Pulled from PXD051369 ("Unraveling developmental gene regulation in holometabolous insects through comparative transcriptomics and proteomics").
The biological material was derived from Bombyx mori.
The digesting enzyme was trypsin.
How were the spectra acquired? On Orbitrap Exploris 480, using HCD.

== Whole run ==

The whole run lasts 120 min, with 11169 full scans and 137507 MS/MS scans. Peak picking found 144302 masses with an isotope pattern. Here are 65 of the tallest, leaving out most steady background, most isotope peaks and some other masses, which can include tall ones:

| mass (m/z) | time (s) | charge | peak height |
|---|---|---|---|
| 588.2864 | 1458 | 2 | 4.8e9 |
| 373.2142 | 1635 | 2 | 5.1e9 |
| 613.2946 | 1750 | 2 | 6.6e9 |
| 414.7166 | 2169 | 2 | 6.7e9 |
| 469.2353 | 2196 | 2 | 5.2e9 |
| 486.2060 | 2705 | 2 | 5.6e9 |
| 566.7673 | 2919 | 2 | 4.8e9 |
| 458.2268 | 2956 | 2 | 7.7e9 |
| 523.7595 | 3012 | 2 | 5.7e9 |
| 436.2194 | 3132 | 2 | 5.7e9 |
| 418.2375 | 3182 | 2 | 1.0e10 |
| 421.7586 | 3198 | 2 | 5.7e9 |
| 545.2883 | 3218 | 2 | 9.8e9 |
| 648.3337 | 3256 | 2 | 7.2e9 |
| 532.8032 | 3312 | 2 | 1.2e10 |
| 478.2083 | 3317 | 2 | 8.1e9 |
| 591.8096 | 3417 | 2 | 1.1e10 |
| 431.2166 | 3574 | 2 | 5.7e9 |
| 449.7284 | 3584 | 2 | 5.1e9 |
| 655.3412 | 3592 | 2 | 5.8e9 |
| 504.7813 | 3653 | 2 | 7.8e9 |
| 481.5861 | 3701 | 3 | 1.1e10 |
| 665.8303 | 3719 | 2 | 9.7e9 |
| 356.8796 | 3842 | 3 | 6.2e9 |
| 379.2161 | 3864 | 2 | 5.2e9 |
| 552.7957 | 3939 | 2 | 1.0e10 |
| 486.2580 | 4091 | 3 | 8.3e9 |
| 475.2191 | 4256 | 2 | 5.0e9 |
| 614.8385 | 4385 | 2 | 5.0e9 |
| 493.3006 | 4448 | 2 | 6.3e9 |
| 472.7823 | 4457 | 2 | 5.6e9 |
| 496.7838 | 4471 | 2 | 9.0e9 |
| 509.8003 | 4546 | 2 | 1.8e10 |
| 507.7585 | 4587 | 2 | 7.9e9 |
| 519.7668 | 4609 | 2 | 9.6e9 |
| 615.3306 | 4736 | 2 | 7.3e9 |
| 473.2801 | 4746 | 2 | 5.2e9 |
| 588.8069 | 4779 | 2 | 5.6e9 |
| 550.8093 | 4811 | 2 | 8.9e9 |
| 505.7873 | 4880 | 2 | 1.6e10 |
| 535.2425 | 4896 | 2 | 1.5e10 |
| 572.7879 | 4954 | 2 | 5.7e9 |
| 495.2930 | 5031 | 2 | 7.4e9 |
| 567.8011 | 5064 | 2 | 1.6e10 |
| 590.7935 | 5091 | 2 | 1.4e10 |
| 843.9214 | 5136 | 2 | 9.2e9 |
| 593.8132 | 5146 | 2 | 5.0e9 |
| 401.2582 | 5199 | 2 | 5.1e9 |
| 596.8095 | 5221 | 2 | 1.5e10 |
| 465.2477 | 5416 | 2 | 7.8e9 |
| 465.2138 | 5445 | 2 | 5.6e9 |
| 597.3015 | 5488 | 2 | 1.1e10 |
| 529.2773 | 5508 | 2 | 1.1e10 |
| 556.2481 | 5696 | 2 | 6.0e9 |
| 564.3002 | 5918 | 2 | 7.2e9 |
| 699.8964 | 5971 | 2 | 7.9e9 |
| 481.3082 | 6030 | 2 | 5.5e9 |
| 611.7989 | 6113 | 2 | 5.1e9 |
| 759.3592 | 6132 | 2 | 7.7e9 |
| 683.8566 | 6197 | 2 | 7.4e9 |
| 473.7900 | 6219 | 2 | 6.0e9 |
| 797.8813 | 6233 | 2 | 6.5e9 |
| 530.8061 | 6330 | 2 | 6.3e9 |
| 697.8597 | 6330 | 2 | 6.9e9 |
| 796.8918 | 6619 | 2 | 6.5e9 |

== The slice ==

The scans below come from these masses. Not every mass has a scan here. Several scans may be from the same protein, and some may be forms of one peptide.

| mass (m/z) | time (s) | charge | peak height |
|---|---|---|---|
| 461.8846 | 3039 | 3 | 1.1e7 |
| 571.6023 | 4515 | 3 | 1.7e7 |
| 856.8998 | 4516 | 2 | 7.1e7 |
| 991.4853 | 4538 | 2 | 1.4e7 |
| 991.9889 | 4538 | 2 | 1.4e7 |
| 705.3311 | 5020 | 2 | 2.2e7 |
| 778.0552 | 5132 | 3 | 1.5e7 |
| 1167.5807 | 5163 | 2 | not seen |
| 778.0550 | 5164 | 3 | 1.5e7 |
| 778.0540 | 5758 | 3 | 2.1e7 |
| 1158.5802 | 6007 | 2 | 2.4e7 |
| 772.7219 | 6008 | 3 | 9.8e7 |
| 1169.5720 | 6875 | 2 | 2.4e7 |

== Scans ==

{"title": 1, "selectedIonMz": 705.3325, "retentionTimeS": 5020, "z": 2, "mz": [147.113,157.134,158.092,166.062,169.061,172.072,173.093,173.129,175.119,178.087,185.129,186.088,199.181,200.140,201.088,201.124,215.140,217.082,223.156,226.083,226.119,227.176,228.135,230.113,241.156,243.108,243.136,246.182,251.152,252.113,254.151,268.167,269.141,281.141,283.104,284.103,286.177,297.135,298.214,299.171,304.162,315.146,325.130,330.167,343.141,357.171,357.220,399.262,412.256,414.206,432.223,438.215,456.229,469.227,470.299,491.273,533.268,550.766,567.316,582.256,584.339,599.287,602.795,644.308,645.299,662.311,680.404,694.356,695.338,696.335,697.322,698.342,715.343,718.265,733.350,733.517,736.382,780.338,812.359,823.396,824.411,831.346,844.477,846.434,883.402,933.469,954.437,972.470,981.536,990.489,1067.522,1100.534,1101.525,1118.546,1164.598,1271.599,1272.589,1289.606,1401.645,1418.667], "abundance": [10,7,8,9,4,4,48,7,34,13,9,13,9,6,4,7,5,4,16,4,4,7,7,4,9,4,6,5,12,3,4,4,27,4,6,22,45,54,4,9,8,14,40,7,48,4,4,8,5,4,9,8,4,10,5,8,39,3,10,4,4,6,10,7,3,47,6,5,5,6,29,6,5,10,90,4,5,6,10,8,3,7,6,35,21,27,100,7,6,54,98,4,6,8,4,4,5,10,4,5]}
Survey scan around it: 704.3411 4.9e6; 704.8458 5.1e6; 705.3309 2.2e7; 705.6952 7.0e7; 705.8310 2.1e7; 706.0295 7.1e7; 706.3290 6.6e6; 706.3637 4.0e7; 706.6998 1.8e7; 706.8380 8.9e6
Top candidate: [+42.0106]-YHIAADVEYMR [75%]
Assignments: y1 175.119, y3 469.227, y6 812.359, y7 883.402, y8 954.437, y9 1067.522, y10(2+) 602.795, b2 343.141, b3 456.229, b6(2+) 357.171, y1-17 158.092, b2-18 325.130, b3-18 438.215, a1 178.087, a2 315.146

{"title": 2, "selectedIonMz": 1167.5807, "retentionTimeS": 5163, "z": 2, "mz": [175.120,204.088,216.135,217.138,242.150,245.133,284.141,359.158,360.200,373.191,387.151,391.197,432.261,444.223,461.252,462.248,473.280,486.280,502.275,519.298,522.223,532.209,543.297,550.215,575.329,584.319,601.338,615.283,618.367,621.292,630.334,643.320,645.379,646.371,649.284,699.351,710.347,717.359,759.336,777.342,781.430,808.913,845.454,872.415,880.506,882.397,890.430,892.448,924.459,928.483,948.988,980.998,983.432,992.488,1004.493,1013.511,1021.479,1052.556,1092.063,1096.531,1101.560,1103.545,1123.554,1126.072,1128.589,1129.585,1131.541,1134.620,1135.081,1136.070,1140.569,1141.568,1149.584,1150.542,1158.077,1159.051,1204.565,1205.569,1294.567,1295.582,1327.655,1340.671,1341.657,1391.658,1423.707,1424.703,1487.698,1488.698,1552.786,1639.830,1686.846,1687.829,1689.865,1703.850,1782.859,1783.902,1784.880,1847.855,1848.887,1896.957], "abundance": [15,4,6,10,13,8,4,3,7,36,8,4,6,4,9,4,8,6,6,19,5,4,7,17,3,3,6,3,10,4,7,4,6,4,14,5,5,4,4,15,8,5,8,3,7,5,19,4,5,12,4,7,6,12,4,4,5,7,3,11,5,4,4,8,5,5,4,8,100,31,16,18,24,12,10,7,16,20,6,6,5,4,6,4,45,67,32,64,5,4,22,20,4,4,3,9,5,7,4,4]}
Top candidate: MLQLGSSKPWPDAM[+15.9949]EAITGQR at M+2 [99%]
Assignments: y1 175.120, y3 360.200, y4 461.252, y9 992.488, y11 1204.565, y13 1487.698, b2 245.133, b3 373.191, b4 486.280, b5 543.297, b6 630.334, b7 717.359, b8 845.454, b10 1128.589, b12 1340.671, y4-17 444.223, y9-64 928.483, y11-64 1140.569, y13-64 1423.707, y20-18(2+) 1092.063, b7-18 699.351, a2 217.138, prec-17(2+) 1158.077, b10 iso1 1129.585, y11-64 iso1 1141.568, y11 iso1 1205.569, y13-64 iso1 1424.703, y13 iso1 1488.698

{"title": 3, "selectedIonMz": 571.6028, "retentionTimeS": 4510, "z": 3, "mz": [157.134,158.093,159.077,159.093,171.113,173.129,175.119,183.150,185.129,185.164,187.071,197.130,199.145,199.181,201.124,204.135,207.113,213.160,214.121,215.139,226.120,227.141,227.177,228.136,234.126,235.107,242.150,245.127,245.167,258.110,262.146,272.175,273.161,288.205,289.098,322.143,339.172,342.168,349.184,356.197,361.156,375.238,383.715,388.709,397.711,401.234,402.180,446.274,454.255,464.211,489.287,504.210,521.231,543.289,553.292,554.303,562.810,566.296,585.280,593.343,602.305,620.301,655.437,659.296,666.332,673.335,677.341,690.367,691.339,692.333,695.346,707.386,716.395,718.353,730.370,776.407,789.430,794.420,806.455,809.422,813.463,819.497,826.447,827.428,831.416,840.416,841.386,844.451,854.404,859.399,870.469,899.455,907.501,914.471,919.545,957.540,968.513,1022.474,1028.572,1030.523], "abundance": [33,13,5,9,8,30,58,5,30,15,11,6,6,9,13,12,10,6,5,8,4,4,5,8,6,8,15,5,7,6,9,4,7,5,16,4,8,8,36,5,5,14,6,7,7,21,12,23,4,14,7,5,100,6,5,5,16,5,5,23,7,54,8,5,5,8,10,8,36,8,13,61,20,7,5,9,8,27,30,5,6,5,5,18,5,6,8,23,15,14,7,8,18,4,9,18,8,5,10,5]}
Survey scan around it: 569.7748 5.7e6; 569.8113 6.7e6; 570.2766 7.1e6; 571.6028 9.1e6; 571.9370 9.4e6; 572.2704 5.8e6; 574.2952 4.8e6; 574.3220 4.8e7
Top candidate: SLC[+57.0215]QLAGEYAVGDSSR [99%]
Assignments: y1 175.119, y3 349.184, y4 464.211, y5 521.231, y6 620.301, y7 691.339, y8 854.404, b2 201.124, b3 361.156, b6 673.335, b8 859.399, y1-17 158.093, y2-17 245.127, y5-17 504.210, b8-18 841.386, a2 173.129, int AVG 228.136, int LAG 242.150, int AGE 258.110, int LC[+57.0215]Q 402.180

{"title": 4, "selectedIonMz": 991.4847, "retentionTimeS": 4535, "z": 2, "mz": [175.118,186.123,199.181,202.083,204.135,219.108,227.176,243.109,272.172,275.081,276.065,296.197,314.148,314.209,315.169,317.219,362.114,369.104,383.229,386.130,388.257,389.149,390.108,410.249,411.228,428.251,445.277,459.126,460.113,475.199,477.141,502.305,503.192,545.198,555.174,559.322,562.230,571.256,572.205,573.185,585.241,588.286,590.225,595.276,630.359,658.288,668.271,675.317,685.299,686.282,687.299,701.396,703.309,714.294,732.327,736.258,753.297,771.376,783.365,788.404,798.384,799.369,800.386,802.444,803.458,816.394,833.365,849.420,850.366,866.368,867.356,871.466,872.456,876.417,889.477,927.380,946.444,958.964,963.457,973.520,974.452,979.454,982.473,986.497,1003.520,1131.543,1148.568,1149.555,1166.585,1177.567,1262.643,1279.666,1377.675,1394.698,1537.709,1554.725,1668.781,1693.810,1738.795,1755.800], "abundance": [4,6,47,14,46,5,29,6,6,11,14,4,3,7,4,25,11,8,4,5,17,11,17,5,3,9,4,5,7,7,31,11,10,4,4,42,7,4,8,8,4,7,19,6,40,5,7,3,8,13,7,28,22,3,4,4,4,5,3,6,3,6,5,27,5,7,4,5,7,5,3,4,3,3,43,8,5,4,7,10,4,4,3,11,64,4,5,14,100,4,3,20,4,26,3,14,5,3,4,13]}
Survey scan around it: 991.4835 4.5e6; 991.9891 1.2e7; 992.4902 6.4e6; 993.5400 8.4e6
Top candidate: LLSNC[+57.0215]DIYNSTAAGNALGK [99%]
Assignments: y2 204.135, y3 317.219, y4 388.257, y5 502.305, y6 559.322, y7 630.359, y8 701.396, y9 802.444, y10 889.477, y11 1003.520, y12 1166.585, y13 1279.666, y14 1394.698, y15 1554.725, y16 1668.781, y17 1755.800, b2 227.176, b3 314.209, b4 428.251, b5 588.286, b6 703.309, b7 816.394, b8 979.454, y2-18 186.123, y10-18 871.466, y10-17 872.456, y11-17 986.497, y12-18 1148.568, y12-17 1149.555, y13-17 1262.643, y14-17 1377.675, y15-17 1537.709, b3-18 296.197, b4-17 411.228, b5-17 571.256, b6-18 685.299, b6-17 686.282, b7-18 798.384, b7-17 799.369, a2 199.181, a6 675.317, a7 788.404, int SN 202.083, int AGN 243.109, int NC[+57.0215] 275.081, int C[+57.0215]D 276.065, int AAGN 314.148, int LSN 315.169, int SNC[+57.0215] 362.114, int C[+57.0215]DI 389.149, int NC[+57.0215]D 390.108, int LSNC[+57.0215] 475.199, int SNC[+57.0215]D 477.141, int NC[+57.0215]DI 503.192

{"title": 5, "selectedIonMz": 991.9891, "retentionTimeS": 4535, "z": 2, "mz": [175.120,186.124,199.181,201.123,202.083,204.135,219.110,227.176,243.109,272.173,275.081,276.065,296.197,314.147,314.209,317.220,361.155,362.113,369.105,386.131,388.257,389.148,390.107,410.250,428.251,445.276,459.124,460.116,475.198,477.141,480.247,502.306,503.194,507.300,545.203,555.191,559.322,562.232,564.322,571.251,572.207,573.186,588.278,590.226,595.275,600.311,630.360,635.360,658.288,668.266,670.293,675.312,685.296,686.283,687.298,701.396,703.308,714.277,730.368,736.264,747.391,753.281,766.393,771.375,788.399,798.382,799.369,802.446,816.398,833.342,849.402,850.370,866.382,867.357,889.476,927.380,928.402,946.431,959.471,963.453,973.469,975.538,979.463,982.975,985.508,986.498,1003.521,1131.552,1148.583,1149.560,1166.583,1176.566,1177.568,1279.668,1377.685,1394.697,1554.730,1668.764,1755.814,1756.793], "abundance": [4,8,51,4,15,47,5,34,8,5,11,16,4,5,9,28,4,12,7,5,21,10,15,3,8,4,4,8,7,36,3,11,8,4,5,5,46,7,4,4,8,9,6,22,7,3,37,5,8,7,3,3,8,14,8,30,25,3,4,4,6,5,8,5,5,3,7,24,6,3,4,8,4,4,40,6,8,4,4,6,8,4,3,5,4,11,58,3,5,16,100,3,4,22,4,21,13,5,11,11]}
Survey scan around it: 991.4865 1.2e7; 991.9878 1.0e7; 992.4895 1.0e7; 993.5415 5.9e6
Top candidate: LLSNC[+57.0215]DIYNSTAAGNALGK at M+1 [99%]
Assignments: y2 204.135, y3 317.220, y4 388.257, y6 559.322, y7 630.360, y8 701.396, y9 802.446, y10 889.476, y11 1003.521, y12 1166.583, y13 1279.668, y14 1394.697, y15 1554.730, y16 1668.764, y17 1755.814, b2 227.176, b3 314.209, b4 428.251, b5 588.278, b6 703.308, b7 816.398, b8 979.463, y2-18 186.124, y11-18 985.508, y11-17 986.498, y12-18 1148.583, y12-17 1149.560, b3-18 296.197, b5-17 571.251, b6-18 685.296, b6-17 686.283, b7-18 798.382, b7-17 799.369, a2 199.181, a6 675.312, a7 788.399, prec-17(2+) 982.975, int LS 201.123, int SN 202.083, int AGN 243.109, int NC[+57.0215] 275.081, int C[+57.0215]D 276.065, int AAGN 314.147, int SNC[+57.0215] 362.113, int C[+57.0215]DI 389.148, int NC[+57.0215]D 390.107, int LSNC[+57.0215] 475.198, int SNC[+57.0215]D 477.141, int NC[+57.0215]DI 503.194

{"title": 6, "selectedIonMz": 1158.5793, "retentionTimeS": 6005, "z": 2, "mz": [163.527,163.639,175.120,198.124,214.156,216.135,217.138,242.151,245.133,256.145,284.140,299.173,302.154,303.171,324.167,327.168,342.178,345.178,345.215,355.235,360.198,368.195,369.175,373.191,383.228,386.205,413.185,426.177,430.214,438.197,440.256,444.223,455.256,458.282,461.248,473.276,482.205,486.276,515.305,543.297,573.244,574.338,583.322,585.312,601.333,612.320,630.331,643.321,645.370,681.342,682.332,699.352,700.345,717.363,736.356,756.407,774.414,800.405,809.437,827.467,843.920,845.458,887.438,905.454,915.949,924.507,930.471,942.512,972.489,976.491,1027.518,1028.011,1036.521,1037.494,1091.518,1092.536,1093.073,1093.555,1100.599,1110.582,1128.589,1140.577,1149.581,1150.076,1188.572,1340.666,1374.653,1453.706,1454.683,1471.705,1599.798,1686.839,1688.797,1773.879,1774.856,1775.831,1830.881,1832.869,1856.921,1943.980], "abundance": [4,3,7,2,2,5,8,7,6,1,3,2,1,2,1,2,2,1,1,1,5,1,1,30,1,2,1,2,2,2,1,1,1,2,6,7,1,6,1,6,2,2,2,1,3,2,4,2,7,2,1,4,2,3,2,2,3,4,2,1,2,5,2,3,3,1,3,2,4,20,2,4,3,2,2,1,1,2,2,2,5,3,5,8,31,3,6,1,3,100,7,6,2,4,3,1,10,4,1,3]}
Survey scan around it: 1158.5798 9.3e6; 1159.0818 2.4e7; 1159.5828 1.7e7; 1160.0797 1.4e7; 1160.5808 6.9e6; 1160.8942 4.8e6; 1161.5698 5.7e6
Top candidate: MLQLGSSKPWPDAMEAITGQR [99%]
Assignments: y1 175.120, y3 360.198, y4 461.248, y5 574.338, y6 645.370, y7 774.414, y8 905.454, y9 976.491, y10 1091.518, y11 1188.572, y12 1374.653, y13 1471.705, y13(2+) 736.356, y14 1599.798, y14(2+) 800.405, y15 1686.839, y15(2+) 843.920, y16 1773.879, y16(2+) 887.438, y17 1830.881, y17(2+) 915.949, y18 1943.980, y18(2+) 972.489, y19(2+) 1036.521, b2 245.133, b3 373.191, b4 486.276, b5 543.297, b6 630.331, b7 717.363, b8 845.458, b9 942.512, b10 1128.589, b12 1340.666, y4-17 444.223, y7-18 756.407, y13-18 1453.706, y13-17 1454.683, y19-18(2+) 1027.518, y19-17(2+) 1028.011, b6-18 612.320, b7-18 699.352, b9-18 924.507, b10-18 1110.582, a2 217.138, a4 458.282, a5 515.305, a10 1100.599, prec-18(2+) 1149.581, prec-17(2+) 1150.076, int SK-18 198.124, int LQ-28 214.156, int SK 216.135, int LQ 242.151, int PW-28 256.145, int PW 284.140, int QLG 299.173, int LGSS 345.178, int LQL 355.235, int QLGS 386.205

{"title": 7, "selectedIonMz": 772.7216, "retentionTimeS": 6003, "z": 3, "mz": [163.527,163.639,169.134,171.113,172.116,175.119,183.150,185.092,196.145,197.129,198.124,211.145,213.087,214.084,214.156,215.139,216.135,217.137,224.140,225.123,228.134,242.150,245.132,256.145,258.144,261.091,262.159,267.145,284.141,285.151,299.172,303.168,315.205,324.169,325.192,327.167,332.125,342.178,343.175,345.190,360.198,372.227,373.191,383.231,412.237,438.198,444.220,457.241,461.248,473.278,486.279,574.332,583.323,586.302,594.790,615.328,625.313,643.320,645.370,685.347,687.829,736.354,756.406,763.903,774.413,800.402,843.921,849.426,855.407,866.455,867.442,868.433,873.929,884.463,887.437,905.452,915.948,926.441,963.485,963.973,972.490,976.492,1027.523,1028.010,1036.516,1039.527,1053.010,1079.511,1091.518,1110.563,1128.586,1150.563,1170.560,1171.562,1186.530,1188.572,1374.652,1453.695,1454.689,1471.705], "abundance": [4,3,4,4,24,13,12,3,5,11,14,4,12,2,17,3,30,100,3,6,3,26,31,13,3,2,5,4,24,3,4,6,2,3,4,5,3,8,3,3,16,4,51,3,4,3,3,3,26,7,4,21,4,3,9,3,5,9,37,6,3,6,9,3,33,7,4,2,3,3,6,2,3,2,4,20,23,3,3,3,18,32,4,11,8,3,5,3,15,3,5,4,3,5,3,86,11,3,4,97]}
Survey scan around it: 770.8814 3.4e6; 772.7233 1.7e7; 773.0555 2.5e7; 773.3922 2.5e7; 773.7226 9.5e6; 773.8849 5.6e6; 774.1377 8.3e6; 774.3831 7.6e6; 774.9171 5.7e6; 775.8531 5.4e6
The same neutral mass as scan 6, in a different charge state and at about the same time. Shared peaks include that scan's y13, y13(2+), y14(2+), y15(2+), y16(2+), y17(2+), y18(2+) and y19(2+).
Top candidate: MLQLGSSKPWPDAMEAITGQR [99%]
Assignments: y1 175.119, y3 360.198, y4 461.248, y5 574.332, y6 645.370, y7 774.413, y8 905.452, y9 976.492, y10 1091.518, y11 1188.572, y11(2+) 594.790, y12 1374.652, y12(2+) 687.829, y13 1471.705, y13(2+) 736.354, y14(2+) 800.402, y15(2+) 843.921, y16(2+) 887.437, y17(2+) 915.948, y18(2+) 972.490, y19(2+) 1036.516, b2 245.132, b3 373.191, b4 486.279, b10 1128.586, y3-17 343.175, y4-17 444.220, y7-18 756.406, y11-18 1170.560, y13-18 1453.695, y13-17 1454.689, y18-18(2+) 963.485, y18-17(2+) 963.973, y19-18(2+) 1027.523, y19-17(2+) 1028.010, a2 217.137, int LG 171.113, int PD-28 185.092, int IT-18 197.129, int SK-18 198.124, int PD 213.087, int LQ-28 214.156, int IT 215.139, int SK 216.135, int LQ 242.150, int PW-28 256.145, int LGS 258.144, int ME 261.091, int PW 284.141, int QLG 299.172, int SSK 303.168, int KPW 412.237

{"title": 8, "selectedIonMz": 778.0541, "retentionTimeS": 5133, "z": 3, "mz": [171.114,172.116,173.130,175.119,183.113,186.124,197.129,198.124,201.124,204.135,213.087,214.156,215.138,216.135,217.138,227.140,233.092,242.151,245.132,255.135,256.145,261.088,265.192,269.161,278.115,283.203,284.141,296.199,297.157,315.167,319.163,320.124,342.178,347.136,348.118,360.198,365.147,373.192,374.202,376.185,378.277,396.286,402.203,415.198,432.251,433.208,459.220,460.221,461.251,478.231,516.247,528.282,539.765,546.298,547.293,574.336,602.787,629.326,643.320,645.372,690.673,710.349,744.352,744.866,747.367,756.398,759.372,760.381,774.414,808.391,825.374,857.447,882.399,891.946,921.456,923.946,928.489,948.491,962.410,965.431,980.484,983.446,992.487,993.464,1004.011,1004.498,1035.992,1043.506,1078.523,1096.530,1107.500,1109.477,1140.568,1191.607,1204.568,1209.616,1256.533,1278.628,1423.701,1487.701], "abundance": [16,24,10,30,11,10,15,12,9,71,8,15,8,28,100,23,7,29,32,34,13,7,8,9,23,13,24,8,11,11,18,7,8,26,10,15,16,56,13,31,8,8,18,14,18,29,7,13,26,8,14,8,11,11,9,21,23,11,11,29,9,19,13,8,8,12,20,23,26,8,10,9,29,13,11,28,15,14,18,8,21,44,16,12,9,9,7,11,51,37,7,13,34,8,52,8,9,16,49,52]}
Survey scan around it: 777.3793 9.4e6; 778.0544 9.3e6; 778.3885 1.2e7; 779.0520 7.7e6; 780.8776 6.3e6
Relative to scan 6, this peptide measures about 16.00 Da heavier. The peaks in common include that scan's b2, b3, y1, y3, y4, y5, y6 and y7. Moved by the same mass: scan 6's y8 to 921.456, y9 to 992.487, y10 to 1107.500, y11 to 1204.568, y13 to 1487.701.
Top candidate: MLQLGSSKPWPDAM[+15.9949]EAITGQR [99%]
Assignments: y1 175.119, y3 360.198, y4 461.251, y5 574.336, y6 645.372, y7 774.414, y8 921.456, y9 992.487, y10 1107.500, y11 1204.568, y11(2+) 602.787, y13 1487.701, y13(2+) 744.352, y14(2+) 808.391, y17(2+) 923.946, y18(2+) 980.484, b2 245.132, b3 373.192, y7-18 756.398, y8-64 857.447, y9-64 928.489, y11-64 1140.568, y13-64 1423.701, y17-64(2+) 891.946, y18-64(2+) 948.491, y19-17(2+) 1035.992, a2 217.138

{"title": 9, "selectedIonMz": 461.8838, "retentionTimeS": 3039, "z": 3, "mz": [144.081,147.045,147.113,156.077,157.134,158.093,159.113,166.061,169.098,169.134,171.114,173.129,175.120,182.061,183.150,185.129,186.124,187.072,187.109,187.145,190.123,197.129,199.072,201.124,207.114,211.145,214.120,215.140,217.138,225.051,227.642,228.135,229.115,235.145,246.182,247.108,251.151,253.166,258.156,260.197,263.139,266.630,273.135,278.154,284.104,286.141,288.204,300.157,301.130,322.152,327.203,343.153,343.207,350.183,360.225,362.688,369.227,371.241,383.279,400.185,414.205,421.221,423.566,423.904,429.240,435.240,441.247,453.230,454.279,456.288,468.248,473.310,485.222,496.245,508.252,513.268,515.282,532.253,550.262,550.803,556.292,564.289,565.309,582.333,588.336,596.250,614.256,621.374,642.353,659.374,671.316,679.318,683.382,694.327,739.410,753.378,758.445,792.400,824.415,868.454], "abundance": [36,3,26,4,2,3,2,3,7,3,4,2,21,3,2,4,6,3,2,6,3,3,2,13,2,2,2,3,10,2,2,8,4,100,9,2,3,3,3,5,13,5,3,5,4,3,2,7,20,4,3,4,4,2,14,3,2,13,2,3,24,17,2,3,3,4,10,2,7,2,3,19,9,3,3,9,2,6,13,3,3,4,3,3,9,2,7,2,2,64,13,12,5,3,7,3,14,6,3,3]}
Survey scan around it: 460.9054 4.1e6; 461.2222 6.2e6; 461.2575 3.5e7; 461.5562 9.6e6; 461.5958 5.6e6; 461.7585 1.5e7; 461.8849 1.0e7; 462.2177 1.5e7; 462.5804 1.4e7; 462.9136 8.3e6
Top candidate: YHIAADVEYM[+15.9949]R [90%]
Assignments: y1 175.120, y2 322.152, y3 485.222, y4 614.256, b2 301.130, b5 556.292, b6 671.316, y1-17 158.093, y2-64 258.156, y3-64 421.221, y4-64 550.262, y4-18 596.250, a2 273.135
Apparently also in the isolation window: IRLPSGDEM[+15.9949]PVR (3+, m/z 462.58): y3 371.241, b3 383.279, b7 739.410, b8 868.454

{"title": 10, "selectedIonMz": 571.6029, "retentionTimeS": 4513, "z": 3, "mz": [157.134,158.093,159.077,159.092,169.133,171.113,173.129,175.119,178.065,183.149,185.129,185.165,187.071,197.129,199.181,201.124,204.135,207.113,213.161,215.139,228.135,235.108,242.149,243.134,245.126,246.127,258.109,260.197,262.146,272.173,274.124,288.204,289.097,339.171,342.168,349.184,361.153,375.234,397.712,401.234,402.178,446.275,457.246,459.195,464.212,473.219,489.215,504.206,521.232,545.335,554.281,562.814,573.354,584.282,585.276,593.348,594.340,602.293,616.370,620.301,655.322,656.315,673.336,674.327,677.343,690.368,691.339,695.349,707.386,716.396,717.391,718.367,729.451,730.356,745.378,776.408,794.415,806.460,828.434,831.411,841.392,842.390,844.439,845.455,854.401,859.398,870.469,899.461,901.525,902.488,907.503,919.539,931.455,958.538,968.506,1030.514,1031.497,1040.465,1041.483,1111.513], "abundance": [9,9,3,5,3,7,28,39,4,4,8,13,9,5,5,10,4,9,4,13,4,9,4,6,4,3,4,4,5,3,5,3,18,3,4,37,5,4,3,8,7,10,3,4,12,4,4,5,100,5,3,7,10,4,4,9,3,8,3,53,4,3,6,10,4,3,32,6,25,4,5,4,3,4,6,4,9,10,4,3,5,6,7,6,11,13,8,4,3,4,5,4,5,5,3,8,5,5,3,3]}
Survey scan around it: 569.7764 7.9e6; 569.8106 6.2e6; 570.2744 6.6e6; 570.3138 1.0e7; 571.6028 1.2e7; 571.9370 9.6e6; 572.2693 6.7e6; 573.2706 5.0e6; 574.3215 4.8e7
Same precursor as scan 3 and at about the same time. Recurring here: that scan's b8, y1, y3, y4, y5, y6, y7 and y8.
Top candidate: SLC[+57.0215]QLAGEYAVGDSSR [99%]
Assignments: y1 175.119, y3 349.184, y4 464.212, y5 521.232, y6 620.301, y7 691.339, y8 854.401, y10 1040.465, y11 1111.513, b2 201.124, b3 361.153, b4 489.215, b5 602.293, b6 673.336, b7 730.356, b8 859.398, y1-17 158.093, y2-17 245.126, y5-17 504.206, b5-18 584.282, b5-17 585.276, b6-18 655.322, b6-17 656.315, b8-18 841.392, a2 173.129, int LA-28 157.134, int GE-28 159.077, int AV 171.113, int LA 185.129, int GE 187.071, int YA-28 207.113, int AVG 228.135, int YA 235.108, int QL 242.149, int LC[+57.0215]-28 246.127, int AGE 258.109, int LC[+57.0215] 274.124, int C[+57.0215]Q 289.097, int LC[+57.0215]Q 402.178, int C[+57.0215]QLA 473.219

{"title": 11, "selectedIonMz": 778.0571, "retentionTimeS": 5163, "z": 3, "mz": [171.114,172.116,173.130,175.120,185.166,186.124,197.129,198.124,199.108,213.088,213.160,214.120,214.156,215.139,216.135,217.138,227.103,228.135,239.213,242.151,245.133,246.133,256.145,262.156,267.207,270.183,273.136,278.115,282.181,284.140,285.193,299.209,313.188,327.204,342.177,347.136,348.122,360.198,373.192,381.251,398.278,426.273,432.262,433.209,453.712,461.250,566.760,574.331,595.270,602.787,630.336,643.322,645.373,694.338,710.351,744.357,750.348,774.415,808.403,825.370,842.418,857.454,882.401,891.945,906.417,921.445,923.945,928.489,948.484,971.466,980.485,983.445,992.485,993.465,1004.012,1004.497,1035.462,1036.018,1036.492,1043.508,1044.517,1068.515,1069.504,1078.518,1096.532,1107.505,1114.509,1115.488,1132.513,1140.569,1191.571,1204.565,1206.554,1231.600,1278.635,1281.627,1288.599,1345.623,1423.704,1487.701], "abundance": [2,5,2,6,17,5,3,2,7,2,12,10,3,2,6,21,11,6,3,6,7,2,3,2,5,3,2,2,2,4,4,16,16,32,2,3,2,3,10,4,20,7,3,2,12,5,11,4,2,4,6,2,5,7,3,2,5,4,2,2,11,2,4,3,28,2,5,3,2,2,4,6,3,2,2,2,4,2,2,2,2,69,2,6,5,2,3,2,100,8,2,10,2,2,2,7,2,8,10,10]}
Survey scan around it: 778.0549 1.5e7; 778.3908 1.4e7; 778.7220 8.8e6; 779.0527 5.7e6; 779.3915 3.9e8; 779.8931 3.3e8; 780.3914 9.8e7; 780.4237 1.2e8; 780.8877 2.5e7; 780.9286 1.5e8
Same precursor as scan 8. The peaks in common include that scan's y10, y11, y11(2+), y13, y13(2+), y14(2+), y17(2+) and y18(2+).
Top candidate: MLQLGSSKPWPDAM[+15.9949]EAITGQR [99%]
Assignments: y1 175.120, y3 360.198, y4 461.250, y5 574.331, y6 645.373, y7 774.415, y8 921.445, y9 992.485, y10 1107.505, y11 1204.565, y11(2+) 602.787, y13 1487.701, y13(2+) 744.357, y14(2+) 808.403, y17(2+) 923.945, y18(2+) 980.485, y19(2+) 1044.517, b2 245.133, b3 373.192, b6 630.336, y8-64 857.454, y9-64 928.489, y11-64 1140.569, y13-64 1423.704, y17-64(2+) 891.945, y18-64(2+) 948.484, a2 217.138

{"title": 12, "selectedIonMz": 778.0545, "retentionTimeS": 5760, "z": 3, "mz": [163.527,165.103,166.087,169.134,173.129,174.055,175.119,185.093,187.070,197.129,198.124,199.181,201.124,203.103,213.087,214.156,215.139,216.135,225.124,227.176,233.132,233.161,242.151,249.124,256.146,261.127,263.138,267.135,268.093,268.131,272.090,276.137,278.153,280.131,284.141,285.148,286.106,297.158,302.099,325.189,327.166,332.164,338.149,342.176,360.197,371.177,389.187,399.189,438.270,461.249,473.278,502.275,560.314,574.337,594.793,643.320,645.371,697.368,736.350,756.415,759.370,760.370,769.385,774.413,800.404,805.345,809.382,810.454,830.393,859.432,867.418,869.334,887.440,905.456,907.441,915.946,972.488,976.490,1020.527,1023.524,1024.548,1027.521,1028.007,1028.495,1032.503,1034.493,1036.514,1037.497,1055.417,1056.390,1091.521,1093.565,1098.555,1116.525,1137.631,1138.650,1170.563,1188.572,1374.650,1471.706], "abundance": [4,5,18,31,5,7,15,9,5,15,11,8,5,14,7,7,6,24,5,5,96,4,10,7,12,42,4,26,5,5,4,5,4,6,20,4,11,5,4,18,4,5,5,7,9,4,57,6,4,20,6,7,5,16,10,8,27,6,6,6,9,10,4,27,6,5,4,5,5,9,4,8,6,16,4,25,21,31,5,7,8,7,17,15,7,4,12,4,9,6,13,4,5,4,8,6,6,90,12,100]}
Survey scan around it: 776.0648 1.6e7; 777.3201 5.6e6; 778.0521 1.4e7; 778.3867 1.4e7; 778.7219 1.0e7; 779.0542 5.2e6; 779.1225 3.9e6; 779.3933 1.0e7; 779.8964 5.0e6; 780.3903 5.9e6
Same precursor as scan 8, but 10 min later. A modification may sit on another residue here, which would move the fragments between the two sites. Recurring here: that scan's y1, y3, y4, y5, y6 and y7.
Top candidate: M[+15.9949]LQLGSSKPWPDAMEAITGQR [99%]
Assignments: y1 175.119, y3 360.197, y4 461.249, y5 574.337, y6 645.371, y7 774.413, y8 905.456, y9 976.490, y10 1091.521, y11 1188.572, y11(2+) 594.793, y12 1374.650, y13 1471.706, y13(2+) 736.350, y14(2+) 800.404, y16(2+) 887.440, y17(2+) 915.946, y18(2+) 972.488, y19(2+) 1036.514, b2 261.127, b3 389.187, b4 502.275, y11-18 1170.563, y17-17(2+) 907.441, y19-18(2+) 1027.521, y19-17(2+) 1028.007, b2-64 197.129, b3-64 325.189, b3-18 371.177, b4-64 438.270, a2 233.132, int PD-28 185.093, int DA 187.070, int SK-18 198.124, int PD 213.087, int LQ-28 214.156, int IT 215.139, int SK 216.135, int LQ 242.151, int PW-28 256.146, int PW 284.141

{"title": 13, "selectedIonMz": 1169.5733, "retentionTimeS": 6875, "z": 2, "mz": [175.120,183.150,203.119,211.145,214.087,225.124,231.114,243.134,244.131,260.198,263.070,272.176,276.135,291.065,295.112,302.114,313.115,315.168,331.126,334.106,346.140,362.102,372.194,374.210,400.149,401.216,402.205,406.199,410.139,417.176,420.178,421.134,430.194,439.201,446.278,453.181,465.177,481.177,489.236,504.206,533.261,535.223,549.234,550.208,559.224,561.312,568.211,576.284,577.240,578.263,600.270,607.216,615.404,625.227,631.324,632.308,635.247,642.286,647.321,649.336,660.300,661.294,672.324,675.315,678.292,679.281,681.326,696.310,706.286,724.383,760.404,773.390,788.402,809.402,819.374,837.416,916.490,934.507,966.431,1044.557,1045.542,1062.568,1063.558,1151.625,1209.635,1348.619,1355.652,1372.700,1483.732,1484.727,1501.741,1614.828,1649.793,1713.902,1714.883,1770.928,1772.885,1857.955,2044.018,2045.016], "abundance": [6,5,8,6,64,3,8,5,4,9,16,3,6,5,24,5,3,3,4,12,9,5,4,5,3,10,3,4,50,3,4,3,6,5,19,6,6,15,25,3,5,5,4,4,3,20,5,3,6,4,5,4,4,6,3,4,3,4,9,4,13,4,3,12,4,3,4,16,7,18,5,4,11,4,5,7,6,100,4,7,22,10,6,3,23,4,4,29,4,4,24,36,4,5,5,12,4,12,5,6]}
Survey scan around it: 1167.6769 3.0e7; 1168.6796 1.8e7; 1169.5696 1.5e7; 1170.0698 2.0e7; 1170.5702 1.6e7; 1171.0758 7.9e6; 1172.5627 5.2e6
Top candidate: FM[+15.9949]DASGVLEYFQPLYDWLK [90%]
Assignments: y2 260.198, y3 446.278, y4 561.312, y7 934.507, y8 1062.568, y9 1209.635, y10 1372.700, y11 1501.741, y12 1614.828, y13 1713.902, y14 1770.928, y15 1857.955, y17 2044.018, b2 295.112, b3 410.139, b4 481.177, b5 568.211, b6 625.227, b9 966.431, y7-18 916.490, y8-18 1044.557, y8-17 1045.542, y11-18 1483.732, y11-17 1484.727, b2-64 231.114, b3-64 346.140, b4-64 417.176, b6-18 607.216, b7-64 660.300, b7-18 706.286, b8-64 773.390, b8-18 819.374, a4 453.181, int PL-28 183.150, int PL 211.145, int LE-18 225.124, int LE 243.134, int SGV 244.131, int M[+15.9949]D 263.070, int FQ 276.135, int DW 302.114, int ASGV 315.168, int DASG 331.126, int M[+15.9949]DA 334.106, int PLY 374.210, int LEY 406.199, int YFQ 439.201, int YDW 465.177, int PLYD 489.236, int LYDW 578.263, int PLYDW 675.315, int PLYDWL 788.402, y17 iso1 2045.016

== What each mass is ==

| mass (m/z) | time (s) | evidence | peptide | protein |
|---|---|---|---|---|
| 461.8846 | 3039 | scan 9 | YHIAADVEYM[+15.9949]R | Angiotensin-converting enzyme (B9X255) |
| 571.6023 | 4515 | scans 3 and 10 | SLC[+57.0215]QLAGEYAVGDSSR | Angiotensin-converting enzyme (B9X255) |
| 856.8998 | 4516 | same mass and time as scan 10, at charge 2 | SLC[+57.0215]QLAGEYAVGDSSR | Angiotensin-converting enzyme (B9X255) |
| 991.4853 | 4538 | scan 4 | LLSNC[+57.0215]DIYNSTAAGNALGK | Angiotensin-converting enzyme (B9X255) |
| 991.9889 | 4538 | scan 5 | LLSNC[+57.0215]DIYNSTAAGNALGK at M+1 | Angiotensin-converting enzyme (B9X255) |
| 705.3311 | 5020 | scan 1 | [+42.0106]-YHIAADVEYMR (uncertain) | Angiotensin-converting enzyme (B9X255), if the peptide is right |
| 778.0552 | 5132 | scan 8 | MLQLGSSKPWPDAM[+15.9949]EAITGQR | Angiotensin-converting enzyme (B9X255) |
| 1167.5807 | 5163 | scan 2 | MLQLGSSKPWPDAM[+15.9949]EAITGQR at M+2 | Angiotensin-converting enzyme (B9X255) |
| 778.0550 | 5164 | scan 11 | MLQLGSSKPWPDAM[+15.9949]EAITGQR | Angiotensin-converting enzyme (B9X255) |
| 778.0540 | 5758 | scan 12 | M[+15.9949]LQLGSSKPWPDAMEAITGQR | Angiotensin-converting enzyme (B9X255) |
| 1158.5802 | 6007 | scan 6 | MLQLGSSKPWPDAMEAITGQR | Angiotensin-converting enzyme (B9X255) |
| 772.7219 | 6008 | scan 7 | MLQLGSSKPWPDAMEAITGQR | Angiotensin-converting enzyme (B9X255) |
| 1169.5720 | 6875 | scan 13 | FM[+15.9949]DASGVLEYFQPLYDWLK | Angiotensin-converting enzyme (B9X255) |

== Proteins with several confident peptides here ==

- Scans 2, 3, 4, 5, 6, 7, 8, 9, 10, 11, 12 and 13: 5 peptides of Angiotensin-converting enzyme (B9X255). These scans cover residues 506-516 and 530-604 of its 647 residues. Scan 1 may belong here too.